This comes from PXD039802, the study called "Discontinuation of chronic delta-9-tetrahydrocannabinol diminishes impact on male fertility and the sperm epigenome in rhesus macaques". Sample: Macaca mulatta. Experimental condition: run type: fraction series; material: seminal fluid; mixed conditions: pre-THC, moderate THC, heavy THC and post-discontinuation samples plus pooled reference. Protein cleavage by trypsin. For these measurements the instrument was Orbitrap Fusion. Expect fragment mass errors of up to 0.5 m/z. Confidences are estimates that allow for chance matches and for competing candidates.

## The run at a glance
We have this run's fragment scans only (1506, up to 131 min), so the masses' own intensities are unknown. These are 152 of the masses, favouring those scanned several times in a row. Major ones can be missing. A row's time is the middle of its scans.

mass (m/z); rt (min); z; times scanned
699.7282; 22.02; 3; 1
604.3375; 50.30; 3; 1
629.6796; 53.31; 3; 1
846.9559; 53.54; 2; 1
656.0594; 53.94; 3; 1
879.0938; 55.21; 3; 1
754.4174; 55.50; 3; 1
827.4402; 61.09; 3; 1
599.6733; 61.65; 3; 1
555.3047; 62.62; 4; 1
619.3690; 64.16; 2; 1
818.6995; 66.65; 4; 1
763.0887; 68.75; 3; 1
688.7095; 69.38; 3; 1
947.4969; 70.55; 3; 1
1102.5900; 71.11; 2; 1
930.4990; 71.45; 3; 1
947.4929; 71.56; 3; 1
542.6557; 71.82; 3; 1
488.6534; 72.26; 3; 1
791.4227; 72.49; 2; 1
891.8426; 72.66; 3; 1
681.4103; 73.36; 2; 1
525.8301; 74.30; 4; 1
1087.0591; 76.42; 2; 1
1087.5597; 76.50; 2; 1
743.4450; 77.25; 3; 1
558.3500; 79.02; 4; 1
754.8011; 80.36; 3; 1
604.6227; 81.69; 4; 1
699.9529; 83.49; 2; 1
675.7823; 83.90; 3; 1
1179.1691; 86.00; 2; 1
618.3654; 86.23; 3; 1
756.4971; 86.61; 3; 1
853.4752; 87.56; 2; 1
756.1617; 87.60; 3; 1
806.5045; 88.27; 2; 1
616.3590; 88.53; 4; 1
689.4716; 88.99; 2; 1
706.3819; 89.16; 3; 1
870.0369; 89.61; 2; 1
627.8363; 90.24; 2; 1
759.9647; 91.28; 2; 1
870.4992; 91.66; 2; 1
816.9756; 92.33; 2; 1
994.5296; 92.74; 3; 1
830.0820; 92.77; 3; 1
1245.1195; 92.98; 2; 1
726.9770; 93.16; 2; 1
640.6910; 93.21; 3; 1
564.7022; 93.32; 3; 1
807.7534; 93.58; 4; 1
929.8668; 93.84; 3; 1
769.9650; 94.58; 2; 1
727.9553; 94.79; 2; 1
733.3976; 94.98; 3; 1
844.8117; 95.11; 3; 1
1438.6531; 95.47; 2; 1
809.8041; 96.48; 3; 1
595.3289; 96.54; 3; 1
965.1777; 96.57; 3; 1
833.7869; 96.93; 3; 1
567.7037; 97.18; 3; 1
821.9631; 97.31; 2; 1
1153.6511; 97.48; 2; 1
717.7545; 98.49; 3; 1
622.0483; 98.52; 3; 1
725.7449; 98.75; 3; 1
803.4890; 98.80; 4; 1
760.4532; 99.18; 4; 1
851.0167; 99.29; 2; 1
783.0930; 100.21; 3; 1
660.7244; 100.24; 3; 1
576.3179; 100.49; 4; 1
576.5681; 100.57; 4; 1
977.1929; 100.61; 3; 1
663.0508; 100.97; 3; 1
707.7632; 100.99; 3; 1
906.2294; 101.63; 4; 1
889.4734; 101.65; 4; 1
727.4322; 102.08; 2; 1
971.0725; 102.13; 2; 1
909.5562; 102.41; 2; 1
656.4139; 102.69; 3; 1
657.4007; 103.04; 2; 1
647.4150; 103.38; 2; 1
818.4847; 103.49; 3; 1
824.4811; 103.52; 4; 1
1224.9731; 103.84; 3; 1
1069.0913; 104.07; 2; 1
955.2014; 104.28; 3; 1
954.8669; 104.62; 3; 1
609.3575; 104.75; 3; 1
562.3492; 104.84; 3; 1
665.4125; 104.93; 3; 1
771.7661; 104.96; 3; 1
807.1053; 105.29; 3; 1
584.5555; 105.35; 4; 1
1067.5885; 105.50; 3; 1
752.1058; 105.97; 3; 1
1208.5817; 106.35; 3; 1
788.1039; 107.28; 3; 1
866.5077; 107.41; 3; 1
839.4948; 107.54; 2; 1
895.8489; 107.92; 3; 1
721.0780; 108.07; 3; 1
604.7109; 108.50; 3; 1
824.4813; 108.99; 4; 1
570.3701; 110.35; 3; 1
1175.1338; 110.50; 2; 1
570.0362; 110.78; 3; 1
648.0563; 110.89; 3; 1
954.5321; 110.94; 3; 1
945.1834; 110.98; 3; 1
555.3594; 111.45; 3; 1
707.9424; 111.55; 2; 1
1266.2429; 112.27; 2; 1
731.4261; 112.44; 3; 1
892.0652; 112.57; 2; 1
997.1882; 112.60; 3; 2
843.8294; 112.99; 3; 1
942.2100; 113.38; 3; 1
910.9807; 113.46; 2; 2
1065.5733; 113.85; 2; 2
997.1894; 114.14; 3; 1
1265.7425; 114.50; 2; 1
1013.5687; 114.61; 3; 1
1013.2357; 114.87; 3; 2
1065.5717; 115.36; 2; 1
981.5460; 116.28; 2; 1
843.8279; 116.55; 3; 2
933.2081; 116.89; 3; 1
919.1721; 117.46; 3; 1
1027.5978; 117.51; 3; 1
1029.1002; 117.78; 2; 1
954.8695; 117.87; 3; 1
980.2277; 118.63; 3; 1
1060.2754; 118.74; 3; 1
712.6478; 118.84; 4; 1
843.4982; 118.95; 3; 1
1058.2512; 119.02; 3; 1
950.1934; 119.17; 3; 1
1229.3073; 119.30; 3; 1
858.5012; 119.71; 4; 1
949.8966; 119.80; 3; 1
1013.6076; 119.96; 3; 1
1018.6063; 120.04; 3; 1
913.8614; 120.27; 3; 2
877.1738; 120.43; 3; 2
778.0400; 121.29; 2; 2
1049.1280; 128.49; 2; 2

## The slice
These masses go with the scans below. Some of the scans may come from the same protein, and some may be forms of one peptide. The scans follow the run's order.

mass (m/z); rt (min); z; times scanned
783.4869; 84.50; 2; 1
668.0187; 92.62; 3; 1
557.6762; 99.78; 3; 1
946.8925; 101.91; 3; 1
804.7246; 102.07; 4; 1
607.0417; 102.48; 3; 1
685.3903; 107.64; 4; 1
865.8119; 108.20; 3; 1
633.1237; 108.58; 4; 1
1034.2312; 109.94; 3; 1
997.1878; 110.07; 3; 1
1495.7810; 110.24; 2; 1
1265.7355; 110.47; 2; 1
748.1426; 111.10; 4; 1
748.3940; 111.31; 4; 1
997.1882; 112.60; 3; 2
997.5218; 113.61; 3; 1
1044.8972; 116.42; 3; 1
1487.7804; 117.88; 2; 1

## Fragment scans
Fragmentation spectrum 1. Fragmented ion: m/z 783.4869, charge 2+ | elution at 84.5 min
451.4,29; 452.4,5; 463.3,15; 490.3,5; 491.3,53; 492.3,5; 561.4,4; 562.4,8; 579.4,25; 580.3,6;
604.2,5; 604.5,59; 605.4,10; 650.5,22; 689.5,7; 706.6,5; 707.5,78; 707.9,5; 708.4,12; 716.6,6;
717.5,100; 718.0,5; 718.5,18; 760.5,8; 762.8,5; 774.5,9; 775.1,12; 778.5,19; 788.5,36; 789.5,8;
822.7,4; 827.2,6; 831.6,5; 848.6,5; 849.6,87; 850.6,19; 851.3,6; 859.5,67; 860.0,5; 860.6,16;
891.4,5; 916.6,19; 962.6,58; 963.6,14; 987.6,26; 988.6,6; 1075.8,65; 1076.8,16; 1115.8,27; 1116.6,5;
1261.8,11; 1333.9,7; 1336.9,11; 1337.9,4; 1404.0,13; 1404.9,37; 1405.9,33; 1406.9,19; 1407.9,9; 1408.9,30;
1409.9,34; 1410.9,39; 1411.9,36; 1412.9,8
Assignment: [+304.2071]-WLLAAGAQK[+304.2071], probability 0.99
Explained peaks:
- b3, 717.5
- y6, 849.6
- y4, 707.5
- b5, 859.5
- y8, 1075.8
- b2, 604.5
- y7, 962.6
- b1, 491.3
- b4, 788.5
- y1, 451.4
- b8, 1115.8
- b7, 987.6
- y2, 579.4
- y3, 650.5
- y5, 778.5
- b6, 916.6
- y6 isotope, 850.6
- y8 isotope, 1076.8
- a1, 463.3
- y7 isotope, 963.6
- b2 isotope, 605.4
- parent-H2O++, 774.5
- b4 isotope, 789.5
- y2-NH3, 562.4
- b7 isotope, 988.6
- y2 isotope, 580.3
- b8 isotope, 1116.6
- y1 isotope, 452.4
- b1 isotope, 492.3
- y2-H2O, 561.4

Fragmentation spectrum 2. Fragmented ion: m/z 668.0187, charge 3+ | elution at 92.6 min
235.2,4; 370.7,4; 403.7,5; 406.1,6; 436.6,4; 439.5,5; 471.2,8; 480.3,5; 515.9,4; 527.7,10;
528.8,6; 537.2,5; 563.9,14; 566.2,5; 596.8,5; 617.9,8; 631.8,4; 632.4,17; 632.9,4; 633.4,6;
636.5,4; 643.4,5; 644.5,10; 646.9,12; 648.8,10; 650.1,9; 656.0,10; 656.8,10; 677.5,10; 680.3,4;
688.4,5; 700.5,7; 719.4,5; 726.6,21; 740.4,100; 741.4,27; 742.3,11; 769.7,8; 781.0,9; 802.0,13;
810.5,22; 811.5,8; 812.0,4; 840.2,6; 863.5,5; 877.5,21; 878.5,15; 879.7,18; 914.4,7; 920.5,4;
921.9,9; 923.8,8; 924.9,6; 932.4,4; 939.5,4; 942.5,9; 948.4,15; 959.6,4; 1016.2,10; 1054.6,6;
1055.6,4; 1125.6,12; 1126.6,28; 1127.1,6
Assignment: [+304.2071]-MAVGFMLAHPYGFTR, probability 0.99
Explained peaks:
- y6, 740.4
- y6 isotope, 741.4
- b5, 810.5
- y7, 877.5
- y8, 948.4
- y7 isotope, 878.5
- b8, 1125.6
- b7++, 527.7
- b5 isotope, 811.5
- b7, 1054.6
- y5, 643.4
- y4, 480.3
- y10++, 596.8
- b7 isotope, 1055.6
- b9++, 631.8

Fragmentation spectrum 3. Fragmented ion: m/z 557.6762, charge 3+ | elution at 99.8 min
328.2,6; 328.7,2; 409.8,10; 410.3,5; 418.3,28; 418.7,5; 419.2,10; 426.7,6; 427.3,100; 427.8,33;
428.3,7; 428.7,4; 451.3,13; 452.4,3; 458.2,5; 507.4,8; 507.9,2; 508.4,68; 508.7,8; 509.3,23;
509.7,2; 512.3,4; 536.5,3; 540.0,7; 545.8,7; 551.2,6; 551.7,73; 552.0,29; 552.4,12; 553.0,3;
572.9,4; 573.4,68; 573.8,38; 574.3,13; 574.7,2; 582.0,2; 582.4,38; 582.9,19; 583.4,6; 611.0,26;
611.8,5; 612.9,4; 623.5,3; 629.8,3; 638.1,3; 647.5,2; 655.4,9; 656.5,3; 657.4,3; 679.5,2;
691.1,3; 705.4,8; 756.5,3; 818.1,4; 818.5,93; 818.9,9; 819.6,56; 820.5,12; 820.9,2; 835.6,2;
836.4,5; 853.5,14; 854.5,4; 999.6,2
Assignment: [+304.2071]-LVMGIPTFGK[+304.2071], probability 0.99
Explained peaks:
- y5++, 427.3
- b5, 818.5
- parent-H2O+++, 551.7
- b8-H2O++, 573.4
- y2, 508.4
- b8++, 582.4
- b1, 418.3
- b9++, 611.0
- y5, 853.5
- y1, 451.3
- b5++, 409.8
- y3, 655.4
- b7++, 508.7
- b4, 705.4
- y5 isotope, 854.5
- y7++, 512.3
- y3 isotope, 656.5
- y4, 756.5
- y1 isotope, 452.4
- y5-H2O, 835.6

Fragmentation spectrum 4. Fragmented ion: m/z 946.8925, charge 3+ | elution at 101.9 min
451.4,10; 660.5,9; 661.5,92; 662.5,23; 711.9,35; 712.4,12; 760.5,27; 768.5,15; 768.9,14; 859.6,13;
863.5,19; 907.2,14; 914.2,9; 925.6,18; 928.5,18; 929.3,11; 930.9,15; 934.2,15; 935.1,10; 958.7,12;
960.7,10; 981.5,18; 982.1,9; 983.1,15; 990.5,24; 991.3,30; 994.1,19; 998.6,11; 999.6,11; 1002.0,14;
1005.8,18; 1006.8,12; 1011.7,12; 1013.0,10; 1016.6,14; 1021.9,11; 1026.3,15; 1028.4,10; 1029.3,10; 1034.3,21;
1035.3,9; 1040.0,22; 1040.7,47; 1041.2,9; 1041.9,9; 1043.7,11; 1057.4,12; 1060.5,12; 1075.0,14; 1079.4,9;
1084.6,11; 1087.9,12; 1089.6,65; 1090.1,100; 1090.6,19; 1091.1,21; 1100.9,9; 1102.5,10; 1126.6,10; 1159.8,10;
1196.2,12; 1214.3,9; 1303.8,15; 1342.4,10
Assignment: [+304.2071]-TC[+57.0215]PK[+304.2071]PDDLPFSIVVPLK[+304.2071], probability 0.90
Explained peaks:
- y3, 661.5
- b14++, 1089.6
- b7++, 711.9
- y4, 760.5
- b12++, 990.5
- y3 isotope, 662.5
- b13++, 1040.0
- b8++, 768.5
- b11++, 934.2
- y9, 1303.8
- y5, 859.6
- y1, 451.4

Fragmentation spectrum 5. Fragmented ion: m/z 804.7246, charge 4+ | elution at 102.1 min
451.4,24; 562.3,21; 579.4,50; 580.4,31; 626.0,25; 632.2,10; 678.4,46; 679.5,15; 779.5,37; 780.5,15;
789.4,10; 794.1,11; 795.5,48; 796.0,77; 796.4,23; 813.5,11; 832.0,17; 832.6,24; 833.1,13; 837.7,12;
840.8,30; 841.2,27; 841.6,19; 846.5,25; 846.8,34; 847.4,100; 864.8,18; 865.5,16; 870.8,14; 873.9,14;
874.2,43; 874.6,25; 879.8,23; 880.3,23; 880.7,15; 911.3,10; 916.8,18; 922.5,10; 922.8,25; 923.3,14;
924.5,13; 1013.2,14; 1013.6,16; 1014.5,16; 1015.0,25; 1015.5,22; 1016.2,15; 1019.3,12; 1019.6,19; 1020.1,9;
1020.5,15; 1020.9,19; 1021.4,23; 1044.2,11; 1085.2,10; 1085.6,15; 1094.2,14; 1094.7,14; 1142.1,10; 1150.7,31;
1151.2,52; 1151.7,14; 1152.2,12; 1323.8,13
Assignment: [+304.2071]-YLTLENVADLVRPSPLTLHTVQK[+304.2071], probability 0.99
Explained peaks:
- y2, 579.4
- b4, 795.5
- y3, 678.4
- y4, 779.5
- b18++, 1150.7
- y12++, 841.2
- b12++, 846.5
- y1, 451.4
- y2-NH3, 562.3
- y3 isotope, 679.5
- y4 isotope, 780.5
- b17++, 1094.2
- b9, 1323.8
- b12-H2O++, 837.7
- b17-H2O++, 1085.2

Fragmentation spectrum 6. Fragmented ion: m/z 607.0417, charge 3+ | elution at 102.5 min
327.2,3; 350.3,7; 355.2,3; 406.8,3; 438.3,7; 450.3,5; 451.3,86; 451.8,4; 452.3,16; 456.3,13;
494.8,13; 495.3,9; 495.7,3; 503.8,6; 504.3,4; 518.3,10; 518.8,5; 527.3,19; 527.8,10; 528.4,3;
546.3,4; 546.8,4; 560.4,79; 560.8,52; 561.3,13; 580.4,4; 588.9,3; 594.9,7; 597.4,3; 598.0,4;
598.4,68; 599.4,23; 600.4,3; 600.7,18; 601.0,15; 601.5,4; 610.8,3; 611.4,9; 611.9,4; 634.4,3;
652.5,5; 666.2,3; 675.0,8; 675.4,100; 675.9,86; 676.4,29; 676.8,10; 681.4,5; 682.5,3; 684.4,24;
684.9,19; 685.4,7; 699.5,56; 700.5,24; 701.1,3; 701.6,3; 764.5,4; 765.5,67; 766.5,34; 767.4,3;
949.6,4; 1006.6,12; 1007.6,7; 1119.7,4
Assignment: [+304.2071]-VTFLPSGITFK[+304.2071] isolated at M+1, probability 0.99
Explained peaks:
- b10-H2O++, 675.4
- y1, 451.3
- b8++, 560.4
- y2, 598.4
- b4, 765.5
- y3, 699.5
- b4 isotope, 766.5
- y3 isotope, 700.5
- b10++, 684.4
- y2 isotope, 599.4
- y7++, 527.3
- parent-H2O+++, 600.7
- b7-H2O++, 494.8
- b7, 1006.6
- y7-H2O++, 518.3
- b7 isotope, 1007.6
- y3++, 350.3
- b7++, 503.8
- y3-H2O, 681.4
- b3, 652.5
- y2-H2O, 580.4
- b8, 1119.7
- b6, 949.6
- b3-H2O, 634.4
- y4++, 406.8
- b9++, 610.8

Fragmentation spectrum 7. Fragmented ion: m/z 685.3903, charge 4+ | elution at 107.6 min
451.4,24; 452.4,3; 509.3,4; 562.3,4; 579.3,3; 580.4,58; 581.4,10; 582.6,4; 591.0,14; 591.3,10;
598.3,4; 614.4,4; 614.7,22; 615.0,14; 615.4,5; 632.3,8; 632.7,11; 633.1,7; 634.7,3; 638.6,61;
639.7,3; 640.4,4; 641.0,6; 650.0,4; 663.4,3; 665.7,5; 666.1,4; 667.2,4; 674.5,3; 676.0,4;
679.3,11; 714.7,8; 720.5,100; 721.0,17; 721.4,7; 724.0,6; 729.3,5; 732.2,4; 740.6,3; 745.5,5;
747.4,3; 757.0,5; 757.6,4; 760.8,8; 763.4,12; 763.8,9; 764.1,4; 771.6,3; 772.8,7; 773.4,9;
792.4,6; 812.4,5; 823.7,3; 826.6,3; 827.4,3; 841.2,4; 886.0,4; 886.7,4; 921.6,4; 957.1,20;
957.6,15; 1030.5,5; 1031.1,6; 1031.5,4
Assignment: [+304.2071]-EQLK[+304.2071]GVMDNFAAFVEK[+304.2071], probability 0.99
Explained peaks:
- y14-H2O+++ or b14+++, 720.5
- y2, 580.4
- y1, 451.4
- b12++, 957.1
- b6++, 632.7
- y3, 679.3
- y2 isotope, 581.4
- y4, 826.6
- y1 isotope, 452.4

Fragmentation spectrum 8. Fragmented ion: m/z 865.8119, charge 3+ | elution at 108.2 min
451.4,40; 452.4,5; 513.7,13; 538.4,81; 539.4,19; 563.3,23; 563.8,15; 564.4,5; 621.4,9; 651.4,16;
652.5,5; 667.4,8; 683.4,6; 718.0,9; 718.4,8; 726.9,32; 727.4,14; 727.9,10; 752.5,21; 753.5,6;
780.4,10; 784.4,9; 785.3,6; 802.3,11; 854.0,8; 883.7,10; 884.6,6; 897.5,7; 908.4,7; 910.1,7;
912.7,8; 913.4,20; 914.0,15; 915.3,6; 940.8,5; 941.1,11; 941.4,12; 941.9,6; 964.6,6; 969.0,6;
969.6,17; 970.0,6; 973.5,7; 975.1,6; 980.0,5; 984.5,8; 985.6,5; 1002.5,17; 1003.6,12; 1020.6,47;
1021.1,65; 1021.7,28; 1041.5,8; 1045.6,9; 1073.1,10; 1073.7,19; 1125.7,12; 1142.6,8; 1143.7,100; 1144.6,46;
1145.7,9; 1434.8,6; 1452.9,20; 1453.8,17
Assignment: [+304.2071]-SFQIYTVPWQGTMTLSK[+304.2071], probability 0.99
Explained peaks:
- b7, 1143.7
- y2, 538.4
- b7 isotope, 1144.6
- y1, 451.4
- y10++, 726.9
- y4, 752.5
- y10, 1452.9
- y10 isotope, 1453.8
- y3, 651.4
- b7-H2O, 1125.7
- b16++, 1073.1
- b4, 780.4
- y10-H2O++, 718.0
- y7, 1041.5
- y6, 984.5
- b3, 667.4
- y10-H2O, 1434.8
- y4 isotope, 753.5
- y1 isotope, 452.4
- y3 isotope, 652.5
- y6 isotope, 985.6

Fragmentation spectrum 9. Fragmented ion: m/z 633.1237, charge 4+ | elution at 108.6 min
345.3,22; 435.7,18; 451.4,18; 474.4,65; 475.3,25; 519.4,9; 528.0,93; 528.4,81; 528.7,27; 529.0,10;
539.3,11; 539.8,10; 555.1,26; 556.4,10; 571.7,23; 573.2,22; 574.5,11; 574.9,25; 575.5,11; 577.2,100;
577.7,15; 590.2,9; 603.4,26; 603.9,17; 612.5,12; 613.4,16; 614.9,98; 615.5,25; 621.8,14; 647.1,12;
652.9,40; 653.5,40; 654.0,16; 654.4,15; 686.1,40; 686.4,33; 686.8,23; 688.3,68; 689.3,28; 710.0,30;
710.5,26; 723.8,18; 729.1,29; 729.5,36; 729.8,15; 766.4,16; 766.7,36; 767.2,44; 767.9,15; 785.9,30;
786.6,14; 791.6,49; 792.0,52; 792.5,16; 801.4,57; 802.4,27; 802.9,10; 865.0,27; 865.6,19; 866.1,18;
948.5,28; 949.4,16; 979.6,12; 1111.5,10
Assignment: [+304.2071]-K[+304.2071]QIVAGVNYFLDVELGR, probability 0.99
Explained peaks:
- y6, 688.3
- y4, 474.4
- y7, 801.4
- b9++, 791.6
- b7++, 652.9
- b8++, 710.0
- y6 isotope, 689.3
- y8, 948.5
- b10++, 865.0
- y7 isotope, 802.4
- b6++, 603.4
- y4 isotope, 475.3
- b5++, 574.9
- y3, 345.3
- y5, 573.2
- b2, 865.6
- y8 isotope, 949.4
- y10++, 613.4
- b4++, 539.3
- y9, 1111.5
- y9++ or y5-NH3, 556.4

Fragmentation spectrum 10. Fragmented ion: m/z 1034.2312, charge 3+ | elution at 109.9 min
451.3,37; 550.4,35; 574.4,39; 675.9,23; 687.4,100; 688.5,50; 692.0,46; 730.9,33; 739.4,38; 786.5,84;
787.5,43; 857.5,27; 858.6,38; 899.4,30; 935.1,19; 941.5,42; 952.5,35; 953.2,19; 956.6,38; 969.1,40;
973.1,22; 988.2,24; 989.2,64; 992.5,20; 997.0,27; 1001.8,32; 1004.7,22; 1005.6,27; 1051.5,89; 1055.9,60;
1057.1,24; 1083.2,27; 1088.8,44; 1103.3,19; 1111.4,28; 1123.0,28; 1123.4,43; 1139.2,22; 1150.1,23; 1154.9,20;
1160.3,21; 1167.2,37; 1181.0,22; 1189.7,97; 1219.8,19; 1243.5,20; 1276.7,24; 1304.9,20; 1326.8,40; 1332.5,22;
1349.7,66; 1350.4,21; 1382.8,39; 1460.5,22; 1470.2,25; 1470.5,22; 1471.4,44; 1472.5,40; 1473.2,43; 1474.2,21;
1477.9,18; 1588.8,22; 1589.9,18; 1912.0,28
Assignment: [+304.2071]-GLVLVAFSQYLQQC[+57.0215]PFEEHVK[+304.2071], probability 0.99
Explained peaks:
- y3 or b4, 687.4
- y7, 1189.7
- b5, 786.5
- y8, 1349.7
- b10++, 692.0
- b5 isotope, 787.5
- y12++, 941.5
- b3, 574.4
- b10, 1382.8
- b14++, 956.6
- b11-H2O++ or y9++, 739.4
- y1, 451.3
- y2, 550.4
- y15++, 1123.0
- b14, 1912.0
- b6, 857.5
- y10-NH3, 1588.8
- b7, 1004.7
- y19-H2O++, 1304.9
- b9, 1219.8
- y9 or b11-H2O, 1477.9
- y10-NH3 isotope, 1589.9

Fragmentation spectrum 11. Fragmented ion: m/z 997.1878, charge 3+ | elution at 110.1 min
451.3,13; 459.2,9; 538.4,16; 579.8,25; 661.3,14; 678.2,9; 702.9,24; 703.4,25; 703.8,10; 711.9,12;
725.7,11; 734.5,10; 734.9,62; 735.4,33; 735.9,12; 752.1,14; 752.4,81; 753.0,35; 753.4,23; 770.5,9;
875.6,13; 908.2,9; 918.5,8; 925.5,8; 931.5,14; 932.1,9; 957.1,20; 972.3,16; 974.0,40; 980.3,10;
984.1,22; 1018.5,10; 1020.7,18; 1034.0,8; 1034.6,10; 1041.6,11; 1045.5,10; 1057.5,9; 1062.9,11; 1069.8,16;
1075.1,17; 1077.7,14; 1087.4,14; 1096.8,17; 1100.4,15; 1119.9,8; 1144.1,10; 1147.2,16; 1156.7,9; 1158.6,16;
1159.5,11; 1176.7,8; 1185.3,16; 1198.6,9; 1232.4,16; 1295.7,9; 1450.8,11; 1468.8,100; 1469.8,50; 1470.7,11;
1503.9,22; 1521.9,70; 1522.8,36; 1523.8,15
Against scan 8, the neutral mass is about 394.13 Da heavier. Shared peaks include that scan's y1, y2 and y4.
Assignment: [+304.2071]-AFC[+57.0215]SFQIYTVPWQGTM[+15.9949]TLSK[+304.2071], probability 0.90
Explained peaks:
- y10, 1468.8
- y4, 752.4
- b10, 1521.9
- y10++, 734.9
- y10 isotope, 1469.8
- b10 isotope, 1522.8
- b7, 1158.6
- y2, 538.4
- y1, 451.3
- b7 isotope, 1159.5
- b6, 1045.5
- y7, 1057.5
- b4, 770.5

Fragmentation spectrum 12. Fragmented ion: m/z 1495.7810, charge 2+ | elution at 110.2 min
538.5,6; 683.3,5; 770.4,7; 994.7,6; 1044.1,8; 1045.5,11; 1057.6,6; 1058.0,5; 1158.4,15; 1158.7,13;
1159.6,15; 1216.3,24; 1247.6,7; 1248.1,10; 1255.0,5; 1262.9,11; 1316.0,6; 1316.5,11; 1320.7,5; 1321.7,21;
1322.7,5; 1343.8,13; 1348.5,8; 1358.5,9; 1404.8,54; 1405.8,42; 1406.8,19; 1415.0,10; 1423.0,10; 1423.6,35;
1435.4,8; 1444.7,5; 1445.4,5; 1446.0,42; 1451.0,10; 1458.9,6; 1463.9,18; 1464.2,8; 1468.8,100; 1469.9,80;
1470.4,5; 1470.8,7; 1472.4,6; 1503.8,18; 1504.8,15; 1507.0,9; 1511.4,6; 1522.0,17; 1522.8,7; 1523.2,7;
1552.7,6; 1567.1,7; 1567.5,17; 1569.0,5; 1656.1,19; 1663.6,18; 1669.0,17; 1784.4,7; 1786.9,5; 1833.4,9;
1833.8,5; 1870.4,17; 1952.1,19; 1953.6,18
Assignment: [+304.2071]-AFC[+57.0215]SFQIYTVPWQGTM[+15.9949]TLSK[+304.2071] isolated at M+1, probability 0.90
Explained peaks:
- y10, 1468.8
- y10 isotope, 1469.9
- b9-H2O, 1404.8
- b9-H2O isotope, 1405.8
- b8, 1321.7
- b10-H2O, 1503.8
- y12, 1669.0
- b10, 1522.0
- b7, 1158.4
- b6, 1045.5
- b9, 1423.0
- b4, 770.4
- b10 isotope, 1522.8
- y2, 538.5
- y7, 1057.6
- b3, 683.3
- b8 isotope, 1322.7
- b12-H2O, 1786.9

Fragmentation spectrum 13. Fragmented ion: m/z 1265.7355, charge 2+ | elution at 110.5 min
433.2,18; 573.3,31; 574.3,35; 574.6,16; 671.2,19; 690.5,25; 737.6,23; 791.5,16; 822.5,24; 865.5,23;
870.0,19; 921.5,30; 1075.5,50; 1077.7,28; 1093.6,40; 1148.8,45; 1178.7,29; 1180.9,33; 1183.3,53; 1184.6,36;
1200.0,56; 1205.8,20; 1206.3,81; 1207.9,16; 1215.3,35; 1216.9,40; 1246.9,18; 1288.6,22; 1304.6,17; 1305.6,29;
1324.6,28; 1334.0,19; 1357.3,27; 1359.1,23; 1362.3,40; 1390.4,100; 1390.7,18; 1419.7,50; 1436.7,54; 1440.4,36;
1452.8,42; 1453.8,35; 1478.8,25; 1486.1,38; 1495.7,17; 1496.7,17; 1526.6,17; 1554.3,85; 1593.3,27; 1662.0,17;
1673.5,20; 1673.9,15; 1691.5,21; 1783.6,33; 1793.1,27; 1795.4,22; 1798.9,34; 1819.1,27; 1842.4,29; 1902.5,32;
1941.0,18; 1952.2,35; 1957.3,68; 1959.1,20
Assignment: [+304.2071]-K[+304.2071]QIVAGVNYFLDVELGR isolated at M+1, probability 0.80
Explained peaks:
- b12, 1957.3
- b5, 1148.8
- y13, 1452.8
- y13 isotope, 1453.8
- y5, 573.3
- b11, 1842.4
- y11, 1324.6
- b4, 1077.7
- y16, 1793.1
- b1, 737.6
- b2, 865.5
- b6, 1205.8
- b9++, 791.5

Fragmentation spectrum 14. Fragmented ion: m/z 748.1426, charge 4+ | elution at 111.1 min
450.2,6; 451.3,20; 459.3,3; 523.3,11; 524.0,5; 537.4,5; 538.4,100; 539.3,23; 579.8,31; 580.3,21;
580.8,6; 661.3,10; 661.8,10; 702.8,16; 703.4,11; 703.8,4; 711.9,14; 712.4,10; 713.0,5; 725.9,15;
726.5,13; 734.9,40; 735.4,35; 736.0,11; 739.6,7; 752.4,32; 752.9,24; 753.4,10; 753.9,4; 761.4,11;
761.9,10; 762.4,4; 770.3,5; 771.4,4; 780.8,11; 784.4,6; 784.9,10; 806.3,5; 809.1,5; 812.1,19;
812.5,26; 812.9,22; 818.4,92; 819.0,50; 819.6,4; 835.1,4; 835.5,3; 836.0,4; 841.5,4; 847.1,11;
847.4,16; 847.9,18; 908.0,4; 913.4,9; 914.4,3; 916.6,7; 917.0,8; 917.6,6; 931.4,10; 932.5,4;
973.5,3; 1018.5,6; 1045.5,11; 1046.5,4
The same neutral mass as scan 11, at another charge. Shared peaks include that scan's b4, b6, y1, y2, y4 and y10++.
Assignment: [+304.2071]-AFC[+57.0215]SFQIYTVPWQGTM[+15.9949]TLSK[+304.2071], probability 0.99
Explained peaks:
- y2, 538.4
- y10++, 734.9
- y4, 752.4
- b7++, 579.8
- y2 isotope, 539.3
- y1, 451.3
- y10-H2O++, 725.9
- b6, 1045.5
- b2, 523.3
- b10++, 761.4
- y13++, 916.6
- y11++, 784.4
- b4, 770.3
- b6 isotope, 1046.5
- y12++, 835.1

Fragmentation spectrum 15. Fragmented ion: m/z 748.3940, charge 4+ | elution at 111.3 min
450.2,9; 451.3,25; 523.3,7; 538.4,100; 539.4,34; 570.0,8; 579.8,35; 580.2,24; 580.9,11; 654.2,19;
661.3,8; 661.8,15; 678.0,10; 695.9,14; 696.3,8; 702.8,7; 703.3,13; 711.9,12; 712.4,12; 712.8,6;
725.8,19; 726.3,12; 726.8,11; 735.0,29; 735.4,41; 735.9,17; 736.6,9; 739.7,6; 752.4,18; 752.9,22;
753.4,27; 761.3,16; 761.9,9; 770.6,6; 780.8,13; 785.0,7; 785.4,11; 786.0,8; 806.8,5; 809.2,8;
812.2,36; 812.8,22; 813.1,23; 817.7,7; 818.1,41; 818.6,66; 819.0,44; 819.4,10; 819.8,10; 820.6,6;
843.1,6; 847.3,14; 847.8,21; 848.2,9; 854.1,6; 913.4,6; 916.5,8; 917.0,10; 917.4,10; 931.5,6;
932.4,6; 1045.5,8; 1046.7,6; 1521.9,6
Assignment: [+304.2071]-AFC[+57.0215]SFQIYTVPWQGTM[+15.9949]TLSK[+304.2071] isolated at M+1, probability 0.95
Explained peaks:
- y2, 538.4
- b7++, 579.8
- y2 isotope, 539.4
- y10++, 735.0
- y1, 451.3
- y4 or b4-H2O, 752.4
- b10++, 761.3
- y13++, 917.0
- b5, 917.4
- b6, 1045.5
- b2, 523.3
- b10, 1521.9

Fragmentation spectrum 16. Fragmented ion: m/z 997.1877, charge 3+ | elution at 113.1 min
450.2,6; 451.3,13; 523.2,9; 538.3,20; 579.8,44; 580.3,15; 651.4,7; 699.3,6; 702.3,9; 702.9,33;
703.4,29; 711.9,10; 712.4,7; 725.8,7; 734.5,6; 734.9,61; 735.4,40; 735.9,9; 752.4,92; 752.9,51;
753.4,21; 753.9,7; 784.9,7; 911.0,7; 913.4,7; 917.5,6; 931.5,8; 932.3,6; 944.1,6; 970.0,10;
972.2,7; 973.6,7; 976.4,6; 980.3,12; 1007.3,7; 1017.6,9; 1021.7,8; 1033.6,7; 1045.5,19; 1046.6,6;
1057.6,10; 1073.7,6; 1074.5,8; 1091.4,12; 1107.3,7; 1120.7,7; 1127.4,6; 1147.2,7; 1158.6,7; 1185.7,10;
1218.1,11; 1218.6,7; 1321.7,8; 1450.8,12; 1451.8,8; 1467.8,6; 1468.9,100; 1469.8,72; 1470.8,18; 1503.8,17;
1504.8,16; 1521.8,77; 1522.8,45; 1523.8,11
The same neutral mass as scan 14, in a different charge state, but 2 min later. The peaks in common include scan 14's b6, b7++, y1, y2, y4 and y10++.
Assignment: [+304.2071]-AFC[+57.0215]SFQIYTVPWQGTM[+15.9949]TLSK[+304.2071], probability 0.99
Explained peaks:
- y10, 1468.9
- y4, 752.4
- b10, 1521.8
- y10 isotope, 1469.8
- y10++, 734.9
- b10 isotope, 1522.8
- b7++, 579.8
- y2, 538.3
- b6, 1045.5
- b10-H2O, 1503.8
- b10-H2O isotope, 1504.8
- y1, 451.3
- y10-H2O, 1450.8
- y8, 1185.7
- y7, 1057.6
- b9++, 711.9
- b2 or b6++, 523.2
- a6, 1017.6
- y10-H2O isotope, 1451.8
- b8, 1321.7
- b7, 1158.6
- y3, 651.4
- y10-H2O++, 725.8
- b5, 917.5
- y4-H2O, 734.5
- b6 isotope, 1046.6

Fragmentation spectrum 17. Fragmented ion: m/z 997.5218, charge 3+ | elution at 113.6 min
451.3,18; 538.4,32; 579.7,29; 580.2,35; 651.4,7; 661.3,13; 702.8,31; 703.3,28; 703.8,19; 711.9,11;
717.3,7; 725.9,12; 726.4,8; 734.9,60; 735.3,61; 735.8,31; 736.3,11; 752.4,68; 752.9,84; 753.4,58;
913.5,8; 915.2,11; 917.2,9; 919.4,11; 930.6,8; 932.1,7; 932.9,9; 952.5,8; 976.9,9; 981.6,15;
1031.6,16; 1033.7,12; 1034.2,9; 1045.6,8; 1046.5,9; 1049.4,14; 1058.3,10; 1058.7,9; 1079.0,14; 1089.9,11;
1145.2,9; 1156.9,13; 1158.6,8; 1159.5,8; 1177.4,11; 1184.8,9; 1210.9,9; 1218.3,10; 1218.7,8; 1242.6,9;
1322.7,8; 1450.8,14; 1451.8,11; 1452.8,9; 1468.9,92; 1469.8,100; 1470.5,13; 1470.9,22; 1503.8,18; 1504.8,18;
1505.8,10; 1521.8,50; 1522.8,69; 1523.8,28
Assignment: [+304.2071]-AFC[+57.0215]SFQIYTVPWQGTM[+15.9949]TLSK[+304.2071] isolated at M+1, probability 0.80; or [+304.2071]-AFC[+57.0215]SFQIYTVPWQ[+0.9840]GTM[+15.9949]TLSK[+304.2071], probability 0.05
Explained peaks (top candidate):
- y10 isotope, 1469.8
- y10, 1468.9
- y4, 752.4
- y10++, 735.3
- b10, 1521.8
- y2, 538.4
- b10-H2O, 1503.8
- y1, 451.3
- b15++, 1046.5
- b7, 1158.6
- b6, 1045.6
- y3, 651.4

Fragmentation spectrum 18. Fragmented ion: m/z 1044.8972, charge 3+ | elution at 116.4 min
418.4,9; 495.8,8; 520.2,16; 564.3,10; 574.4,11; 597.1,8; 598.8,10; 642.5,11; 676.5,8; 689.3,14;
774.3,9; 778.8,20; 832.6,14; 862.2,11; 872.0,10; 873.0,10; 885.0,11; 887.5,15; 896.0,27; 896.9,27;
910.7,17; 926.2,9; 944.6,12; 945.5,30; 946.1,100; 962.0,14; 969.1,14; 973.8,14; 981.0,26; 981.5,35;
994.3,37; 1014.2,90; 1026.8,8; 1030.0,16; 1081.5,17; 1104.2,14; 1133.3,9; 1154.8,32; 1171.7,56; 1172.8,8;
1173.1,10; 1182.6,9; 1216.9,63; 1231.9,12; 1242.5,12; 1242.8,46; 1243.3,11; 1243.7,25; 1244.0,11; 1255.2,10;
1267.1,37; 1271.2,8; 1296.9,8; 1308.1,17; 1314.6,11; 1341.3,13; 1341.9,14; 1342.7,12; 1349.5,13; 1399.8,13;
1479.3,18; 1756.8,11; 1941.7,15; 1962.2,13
Assignment: [+304.2071]-LQDGLLHITTC[+57.0215]SFVAPWNSLSLAQR isolated at M+1, probability 0.98
Explained peaks:
- y10, 1171.7
- y11, 1242.8
- b15++, 981.5
- b14++, 945.5
- b13++, 896.0
- b24++, 1479.3
- b16++, 1030.0
- y12, 1341.9
- b6, 944.6
- y5, 574.4
- y7, 774.3
- b1, 418.4
- y10 isotope, 1172.8

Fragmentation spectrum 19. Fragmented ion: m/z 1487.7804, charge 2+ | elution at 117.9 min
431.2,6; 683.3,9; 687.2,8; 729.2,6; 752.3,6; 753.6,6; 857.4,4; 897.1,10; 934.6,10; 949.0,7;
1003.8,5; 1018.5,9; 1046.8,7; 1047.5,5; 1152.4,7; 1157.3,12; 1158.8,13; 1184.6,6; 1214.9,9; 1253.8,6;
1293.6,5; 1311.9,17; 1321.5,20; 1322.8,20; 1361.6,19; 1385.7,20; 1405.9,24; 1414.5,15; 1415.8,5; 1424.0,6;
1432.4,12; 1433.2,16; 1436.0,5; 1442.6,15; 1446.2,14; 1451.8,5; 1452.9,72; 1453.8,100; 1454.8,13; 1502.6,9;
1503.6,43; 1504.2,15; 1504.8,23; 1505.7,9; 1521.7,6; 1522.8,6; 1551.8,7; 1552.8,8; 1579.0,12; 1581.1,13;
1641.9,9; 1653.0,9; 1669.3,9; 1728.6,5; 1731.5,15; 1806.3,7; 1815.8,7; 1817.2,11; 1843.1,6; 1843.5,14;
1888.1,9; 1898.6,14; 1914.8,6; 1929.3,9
Assignment: [+304.2071]-AFC[+57.0215]SFQIYTVPWQGTMTLSK[+304.2071] isolated at M+1, probability 0.80; or [+304.2071]-AFC[+57.0215]SFQ[+0.9840]IYTVPWQGTMTLSK[+304.2071], probability 0.05
Explained peaks (top candidate):
- y10, 1452.9
- b10-H2O, 1503.6
- b9-NH3, 1405.9
- b8, 1321.5
- b7, 1158.8
- y14, 1929.3
- y12, 1653.0
- b3, 683.3
- y11 isotope, 1552.8
- y11, 1551.8
- b10 isotope, 1522.8
- b10, 1521.7
- a8, 1293.6
- y10-NH3, 1436.0

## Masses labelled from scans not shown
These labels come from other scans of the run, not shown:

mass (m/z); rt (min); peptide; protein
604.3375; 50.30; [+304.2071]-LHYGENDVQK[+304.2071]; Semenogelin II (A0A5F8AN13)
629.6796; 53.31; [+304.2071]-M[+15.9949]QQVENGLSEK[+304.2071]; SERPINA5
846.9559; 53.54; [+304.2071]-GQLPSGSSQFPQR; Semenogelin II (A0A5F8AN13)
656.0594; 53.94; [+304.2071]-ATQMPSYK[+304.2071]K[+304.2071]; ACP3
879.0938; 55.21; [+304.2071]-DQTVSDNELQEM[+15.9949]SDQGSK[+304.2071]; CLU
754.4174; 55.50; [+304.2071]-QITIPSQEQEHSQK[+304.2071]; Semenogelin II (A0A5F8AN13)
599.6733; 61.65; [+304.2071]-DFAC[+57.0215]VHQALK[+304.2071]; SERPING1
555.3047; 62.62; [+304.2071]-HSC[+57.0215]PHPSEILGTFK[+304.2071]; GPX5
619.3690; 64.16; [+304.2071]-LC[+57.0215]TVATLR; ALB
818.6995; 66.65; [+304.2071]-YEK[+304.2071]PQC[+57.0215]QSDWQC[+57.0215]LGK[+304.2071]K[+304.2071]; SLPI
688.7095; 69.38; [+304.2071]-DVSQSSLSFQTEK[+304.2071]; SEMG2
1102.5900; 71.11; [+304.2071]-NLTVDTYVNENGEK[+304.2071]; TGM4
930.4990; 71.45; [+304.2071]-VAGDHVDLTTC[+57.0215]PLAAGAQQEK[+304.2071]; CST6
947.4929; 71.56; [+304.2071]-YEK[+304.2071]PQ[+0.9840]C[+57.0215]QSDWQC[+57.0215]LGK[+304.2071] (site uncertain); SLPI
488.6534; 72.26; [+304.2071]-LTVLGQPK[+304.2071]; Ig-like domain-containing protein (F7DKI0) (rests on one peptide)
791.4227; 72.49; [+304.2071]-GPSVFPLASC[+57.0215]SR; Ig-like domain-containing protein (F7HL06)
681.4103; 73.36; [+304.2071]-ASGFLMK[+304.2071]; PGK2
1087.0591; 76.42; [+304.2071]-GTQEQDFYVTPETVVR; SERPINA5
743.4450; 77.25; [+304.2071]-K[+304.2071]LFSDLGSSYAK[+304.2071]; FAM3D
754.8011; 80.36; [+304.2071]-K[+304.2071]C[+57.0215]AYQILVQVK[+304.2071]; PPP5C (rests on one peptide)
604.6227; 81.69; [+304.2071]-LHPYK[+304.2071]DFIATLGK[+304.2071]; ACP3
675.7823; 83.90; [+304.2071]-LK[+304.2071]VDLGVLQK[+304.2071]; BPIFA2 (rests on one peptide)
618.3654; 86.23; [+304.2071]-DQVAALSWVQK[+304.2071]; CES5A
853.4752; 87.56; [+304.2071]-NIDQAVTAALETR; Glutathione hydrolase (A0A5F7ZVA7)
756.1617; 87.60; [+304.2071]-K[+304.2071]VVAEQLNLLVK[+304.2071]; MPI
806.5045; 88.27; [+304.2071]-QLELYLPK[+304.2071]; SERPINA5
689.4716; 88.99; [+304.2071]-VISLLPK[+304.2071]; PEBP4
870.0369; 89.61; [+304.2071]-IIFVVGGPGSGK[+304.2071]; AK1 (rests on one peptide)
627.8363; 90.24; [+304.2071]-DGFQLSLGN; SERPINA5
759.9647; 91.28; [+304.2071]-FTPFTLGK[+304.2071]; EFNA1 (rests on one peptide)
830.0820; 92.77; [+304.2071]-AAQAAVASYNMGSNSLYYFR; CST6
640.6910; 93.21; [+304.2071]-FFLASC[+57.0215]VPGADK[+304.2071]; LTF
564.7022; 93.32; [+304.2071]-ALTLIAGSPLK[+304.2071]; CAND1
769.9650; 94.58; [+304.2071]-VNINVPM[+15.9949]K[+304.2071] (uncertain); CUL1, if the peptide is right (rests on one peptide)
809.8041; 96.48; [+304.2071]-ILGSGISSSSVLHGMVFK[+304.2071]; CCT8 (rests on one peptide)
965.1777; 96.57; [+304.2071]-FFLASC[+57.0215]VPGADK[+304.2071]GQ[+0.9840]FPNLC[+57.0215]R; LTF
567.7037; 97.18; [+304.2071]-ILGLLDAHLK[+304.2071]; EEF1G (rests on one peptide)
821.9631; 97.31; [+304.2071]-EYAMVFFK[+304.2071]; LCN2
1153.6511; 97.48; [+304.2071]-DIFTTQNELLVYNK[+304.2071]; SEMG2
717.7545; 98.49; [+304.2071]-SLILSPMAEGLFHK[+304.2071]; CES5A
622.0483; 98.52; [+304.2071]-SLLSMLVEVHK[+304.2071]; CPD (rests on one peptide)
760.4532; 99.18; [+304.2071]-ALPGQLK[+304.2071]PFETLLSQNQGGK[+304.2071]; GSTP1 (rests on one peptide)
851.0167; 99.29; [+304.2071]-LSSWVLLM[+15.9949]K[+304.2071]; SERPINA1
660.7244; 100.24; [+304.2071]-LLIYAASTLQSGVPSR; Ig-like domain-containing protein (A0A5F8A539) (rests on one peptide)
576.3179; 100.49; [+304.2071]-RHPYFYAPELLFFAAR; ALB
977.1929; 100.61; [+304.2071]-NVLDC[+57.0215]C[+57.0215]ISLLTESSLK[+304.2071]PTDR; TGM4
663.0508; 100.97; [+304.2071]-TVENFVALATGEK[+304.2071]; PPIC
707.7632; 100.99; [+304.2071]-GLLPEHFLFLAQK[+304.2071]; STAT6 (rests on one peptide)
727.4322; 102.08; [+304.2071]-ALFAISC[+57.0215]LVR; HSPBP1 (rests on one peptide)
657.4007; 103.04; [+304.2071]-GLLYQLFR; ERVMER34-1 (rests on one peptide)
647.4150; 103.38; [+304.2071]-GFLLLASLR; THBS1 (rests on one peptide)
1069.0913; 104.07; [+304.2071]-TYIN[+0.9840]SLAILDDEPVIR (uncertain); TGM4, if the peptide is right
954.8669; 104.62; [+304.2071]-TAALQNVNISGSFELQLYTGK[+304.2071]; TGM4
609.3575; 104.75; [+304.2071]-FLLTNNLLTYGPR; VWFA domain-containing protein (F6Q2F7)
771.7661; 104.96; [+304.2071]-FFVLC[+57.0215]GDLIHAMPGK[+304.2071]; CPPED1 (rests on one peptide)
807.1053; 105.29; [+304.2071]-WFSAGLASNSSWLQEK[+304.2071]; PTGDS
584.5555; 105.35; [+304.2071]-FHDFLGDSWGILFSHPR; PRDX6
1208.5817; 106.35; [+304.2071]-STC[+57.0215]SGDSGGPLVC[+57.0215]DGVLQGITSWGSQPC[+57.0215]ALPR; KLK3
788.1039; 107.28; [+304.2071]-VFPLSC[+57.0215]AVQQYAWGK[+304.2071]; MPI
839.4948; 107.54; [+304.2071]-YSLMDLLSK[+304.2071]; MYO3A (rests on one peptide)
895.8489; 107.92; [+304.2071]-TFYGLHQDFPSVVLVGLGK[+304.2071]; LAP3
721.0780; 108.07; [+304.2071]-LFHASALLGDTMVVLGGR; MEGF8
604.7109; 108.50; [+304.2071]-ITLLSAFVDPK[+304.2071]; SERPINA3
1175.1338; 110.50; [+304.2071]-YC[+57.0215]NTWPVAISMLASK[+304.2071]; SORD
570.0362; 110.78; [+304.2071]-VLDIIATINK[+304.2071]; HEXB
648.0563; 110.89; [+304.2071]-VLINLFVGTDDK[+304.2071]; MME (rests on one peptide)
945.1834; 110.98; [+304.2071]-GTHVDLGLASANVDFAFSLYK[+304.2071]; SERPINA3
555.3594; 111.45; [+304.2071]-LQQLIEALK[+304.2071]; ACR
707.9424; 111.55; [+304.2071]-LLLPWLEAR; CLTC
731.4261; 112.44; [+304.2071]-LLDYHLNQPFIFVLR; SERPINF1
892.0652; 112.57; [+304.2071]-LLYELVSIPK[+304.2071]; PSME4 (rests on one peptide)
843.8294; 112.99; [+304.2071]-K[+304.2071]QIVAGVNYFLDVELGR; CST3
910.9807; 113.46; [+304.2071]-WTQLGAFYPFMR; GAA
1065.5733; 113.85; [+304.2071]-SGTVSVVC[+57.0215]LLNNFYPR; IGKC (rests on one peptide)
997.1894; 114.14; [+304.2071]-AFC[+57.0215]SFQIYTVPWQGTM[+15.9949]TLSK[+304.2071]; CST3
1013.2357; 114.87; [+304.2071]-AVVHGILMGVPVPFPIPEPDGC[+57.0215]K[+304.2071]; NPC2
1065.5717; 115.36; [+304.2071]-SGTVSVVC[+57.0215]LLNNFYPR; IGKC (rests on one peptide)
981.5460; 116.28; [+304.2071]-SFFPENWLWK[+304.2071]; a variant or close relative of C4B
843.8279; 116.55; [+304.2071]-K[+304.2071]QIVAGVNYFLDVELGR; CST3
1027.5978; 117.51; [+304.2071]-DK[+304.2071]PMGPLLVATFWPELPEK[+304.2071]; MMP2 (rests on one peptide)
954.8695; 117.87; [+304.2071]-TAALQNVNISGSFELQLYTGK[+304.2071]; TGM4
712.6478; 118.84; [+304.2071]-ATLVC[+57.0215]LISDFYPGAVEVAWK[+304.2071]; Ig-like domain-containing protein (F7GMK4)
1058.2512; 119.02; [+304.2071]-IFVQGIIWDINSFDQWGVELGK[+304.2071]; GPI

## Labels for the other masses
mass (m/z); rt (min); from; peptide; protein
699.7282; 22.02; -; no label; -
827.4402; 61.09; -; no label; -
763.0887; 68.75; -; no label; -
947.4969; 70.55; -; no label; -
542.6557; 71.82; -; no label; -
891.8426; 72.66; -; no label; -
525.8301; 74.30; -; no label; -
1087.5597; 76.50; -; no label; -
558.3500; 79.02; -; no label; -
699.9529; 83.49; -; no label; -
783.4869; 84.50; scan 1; [+304.2071]-WLLAAGAQK[+304.2071]; TPP1
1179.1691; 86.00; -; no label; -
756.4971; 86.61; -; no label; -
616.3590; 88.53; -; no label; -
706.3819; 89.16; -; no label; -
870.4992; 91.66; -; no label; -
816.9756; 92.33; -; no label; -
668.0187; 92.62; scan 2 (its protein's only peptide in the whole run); [+304.2071]-MAVGFMLAHPYGFTR; AMY2B (rests on one peptide)
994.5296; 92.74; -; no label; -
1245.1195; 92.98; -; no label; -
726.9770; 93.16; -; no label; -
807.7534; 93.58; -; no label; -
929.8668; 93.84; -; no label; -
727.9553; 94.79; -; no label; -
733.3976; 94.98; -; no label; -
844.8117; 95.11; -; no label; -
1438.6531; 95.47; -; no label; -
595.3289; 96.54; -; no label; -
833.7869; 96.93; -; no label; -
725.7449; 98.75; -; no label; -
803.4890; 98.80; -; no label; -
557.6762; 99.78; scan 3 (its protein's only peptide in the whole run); [+304.2071]-LVMGIPTFGK[+304.2071]; Chitinase-3-like protein 1 (A0A8J8YDZ9) (rests on one peptide)
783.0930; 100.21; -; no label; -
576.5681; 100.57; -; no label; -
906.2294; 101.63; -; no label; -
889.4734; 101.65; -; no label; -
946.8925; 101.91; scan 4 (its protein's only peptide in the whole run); [+304.2071]-TC[+57.0215]PK[+304.2071]PDDLPFSIVVPLK[+304.2071]; APOH (rests on one peptide)
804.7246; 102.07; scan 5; [+304.2071]-YLTLENVADLVRPSPLTLHTVQK[+304.2071]; TPP1
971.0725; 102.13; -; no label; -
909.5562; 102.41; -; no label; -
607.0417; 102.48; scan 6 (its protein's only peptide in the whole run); [+304.2071]-VTFLPSGITFK[+304.2071] isolated at M+1; Junctional adhesion molecule A (G7ME82) (rests on one peptide)
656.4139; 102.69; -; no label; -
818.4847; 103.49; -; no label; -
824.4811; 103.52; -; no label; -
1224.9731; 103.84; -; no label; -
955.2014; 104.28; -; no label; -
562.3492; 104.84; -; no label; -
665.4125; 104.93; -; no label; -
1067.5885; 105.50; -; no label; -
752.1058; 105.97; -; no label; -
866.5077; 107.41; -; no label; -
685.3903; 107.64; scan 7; [+304.2071]-EQLK[+304.2071]GVMDNFAAFVEK[+304.2071]; ALB
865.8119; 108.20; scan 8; [+304.2071]-SFQIYTVPWQGTMTLSK[+304.2071]; CST3
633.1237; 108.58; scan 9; [+304.2071]-K[+304.2071]QIVAGVNYFLDVELGR; CST3
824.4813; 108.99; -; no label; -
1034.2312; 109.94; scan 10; [+304.2071]-GLVLVAFSQYLQQC[+57.0215]PFEEHVK[+304.2071]; ALB
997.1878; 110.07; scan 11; [+304.2071]-AFC[+57.0215]SFQIYTVPWQGTM[+15.9949]TLSK[+304.2071]; CST3
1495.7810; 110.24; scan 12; [+304.2071]-AFC[+57.0215]SFQIYTVPWQGTM[+15.9949]TLSK[+304.2071] isolated at M+1; CST3
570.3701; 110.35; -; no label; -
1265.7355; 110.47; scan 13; [+304.2071]-K[+304.2071]QIVAGVNYFLDVELGR isolated at M+1 (uncertain); CST3, if the peptide is right
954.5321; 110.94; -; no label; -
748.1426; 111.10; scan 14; [+304.2071]-AFC[+57.0215]SFQIYTVPWQGTM[+15.9949]TLSK[+304.2071]; CST3
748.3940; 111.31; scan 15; [+304.2071]-AFC[+57.0215]SFQIYTVPWQGTM[+15.9949]TLSK[+304.2071] isolated at M+1; CST3
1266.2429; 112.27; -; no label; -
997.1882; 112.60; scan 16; [+304.2071]-AFC[+57.0215]SFQIYTVPWQGTM[+15.9949]TLSK[+304.2071]; CST3
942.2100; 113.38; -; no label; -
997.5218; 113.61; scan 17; [+304.2071]-AFC[+57.0215]SFQIYTVPWQGTM[+15.9949]TLSK[+304.2071] isolated at M+1 (uncertain); CST3
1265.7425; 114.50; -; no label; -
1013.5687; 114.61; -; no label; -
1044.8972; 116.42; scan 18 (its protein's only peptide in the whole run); [+304.2071]-LQDGLLHITTC[+57.0215]SFVAPWNSLSLAQR isolated at M+1; TIMP1 (rests on one peptide)
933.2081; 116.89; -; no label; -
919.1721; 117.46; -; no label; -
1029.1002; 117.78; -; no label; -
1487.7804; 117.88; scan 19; [+304.2071]-AFC[+57.0215]SFQIYTVPWQGTMTLSK[+304.2071] isolated at M+1 (uncertain); CST3
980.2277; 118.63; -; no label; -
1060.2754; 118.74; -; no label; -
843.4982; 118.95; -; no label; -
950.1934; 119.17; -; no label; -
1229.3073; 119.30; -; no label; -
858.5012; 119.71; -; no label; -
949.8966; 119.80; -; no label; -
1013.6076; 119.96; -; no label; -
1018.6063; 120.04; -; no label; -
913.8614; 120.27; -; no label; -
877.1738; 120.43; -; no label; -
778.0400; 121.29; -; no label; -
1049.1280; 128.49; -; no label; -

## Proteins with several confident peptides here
- Scans 1 and 5: 2 peptides of Tripeptidyl-peptidase 1 (TPP1, F7BXH4). These scans cover residues 88-119 of its 572 residues.
- Scans 7 and 10: 2 peptides of Albumin (ALB, Q28522). These scans cover residues 37-57 and 558-573 of its 600 residues.
- Scans 8, 9, 11, 12, 14, 15, 16, 17 and 19: 3 peptides of Cystatin-C (CST3, O19092). These scans cover residues 80-96 and 121-140 of its 146 residues. Scan 13 may belong here too.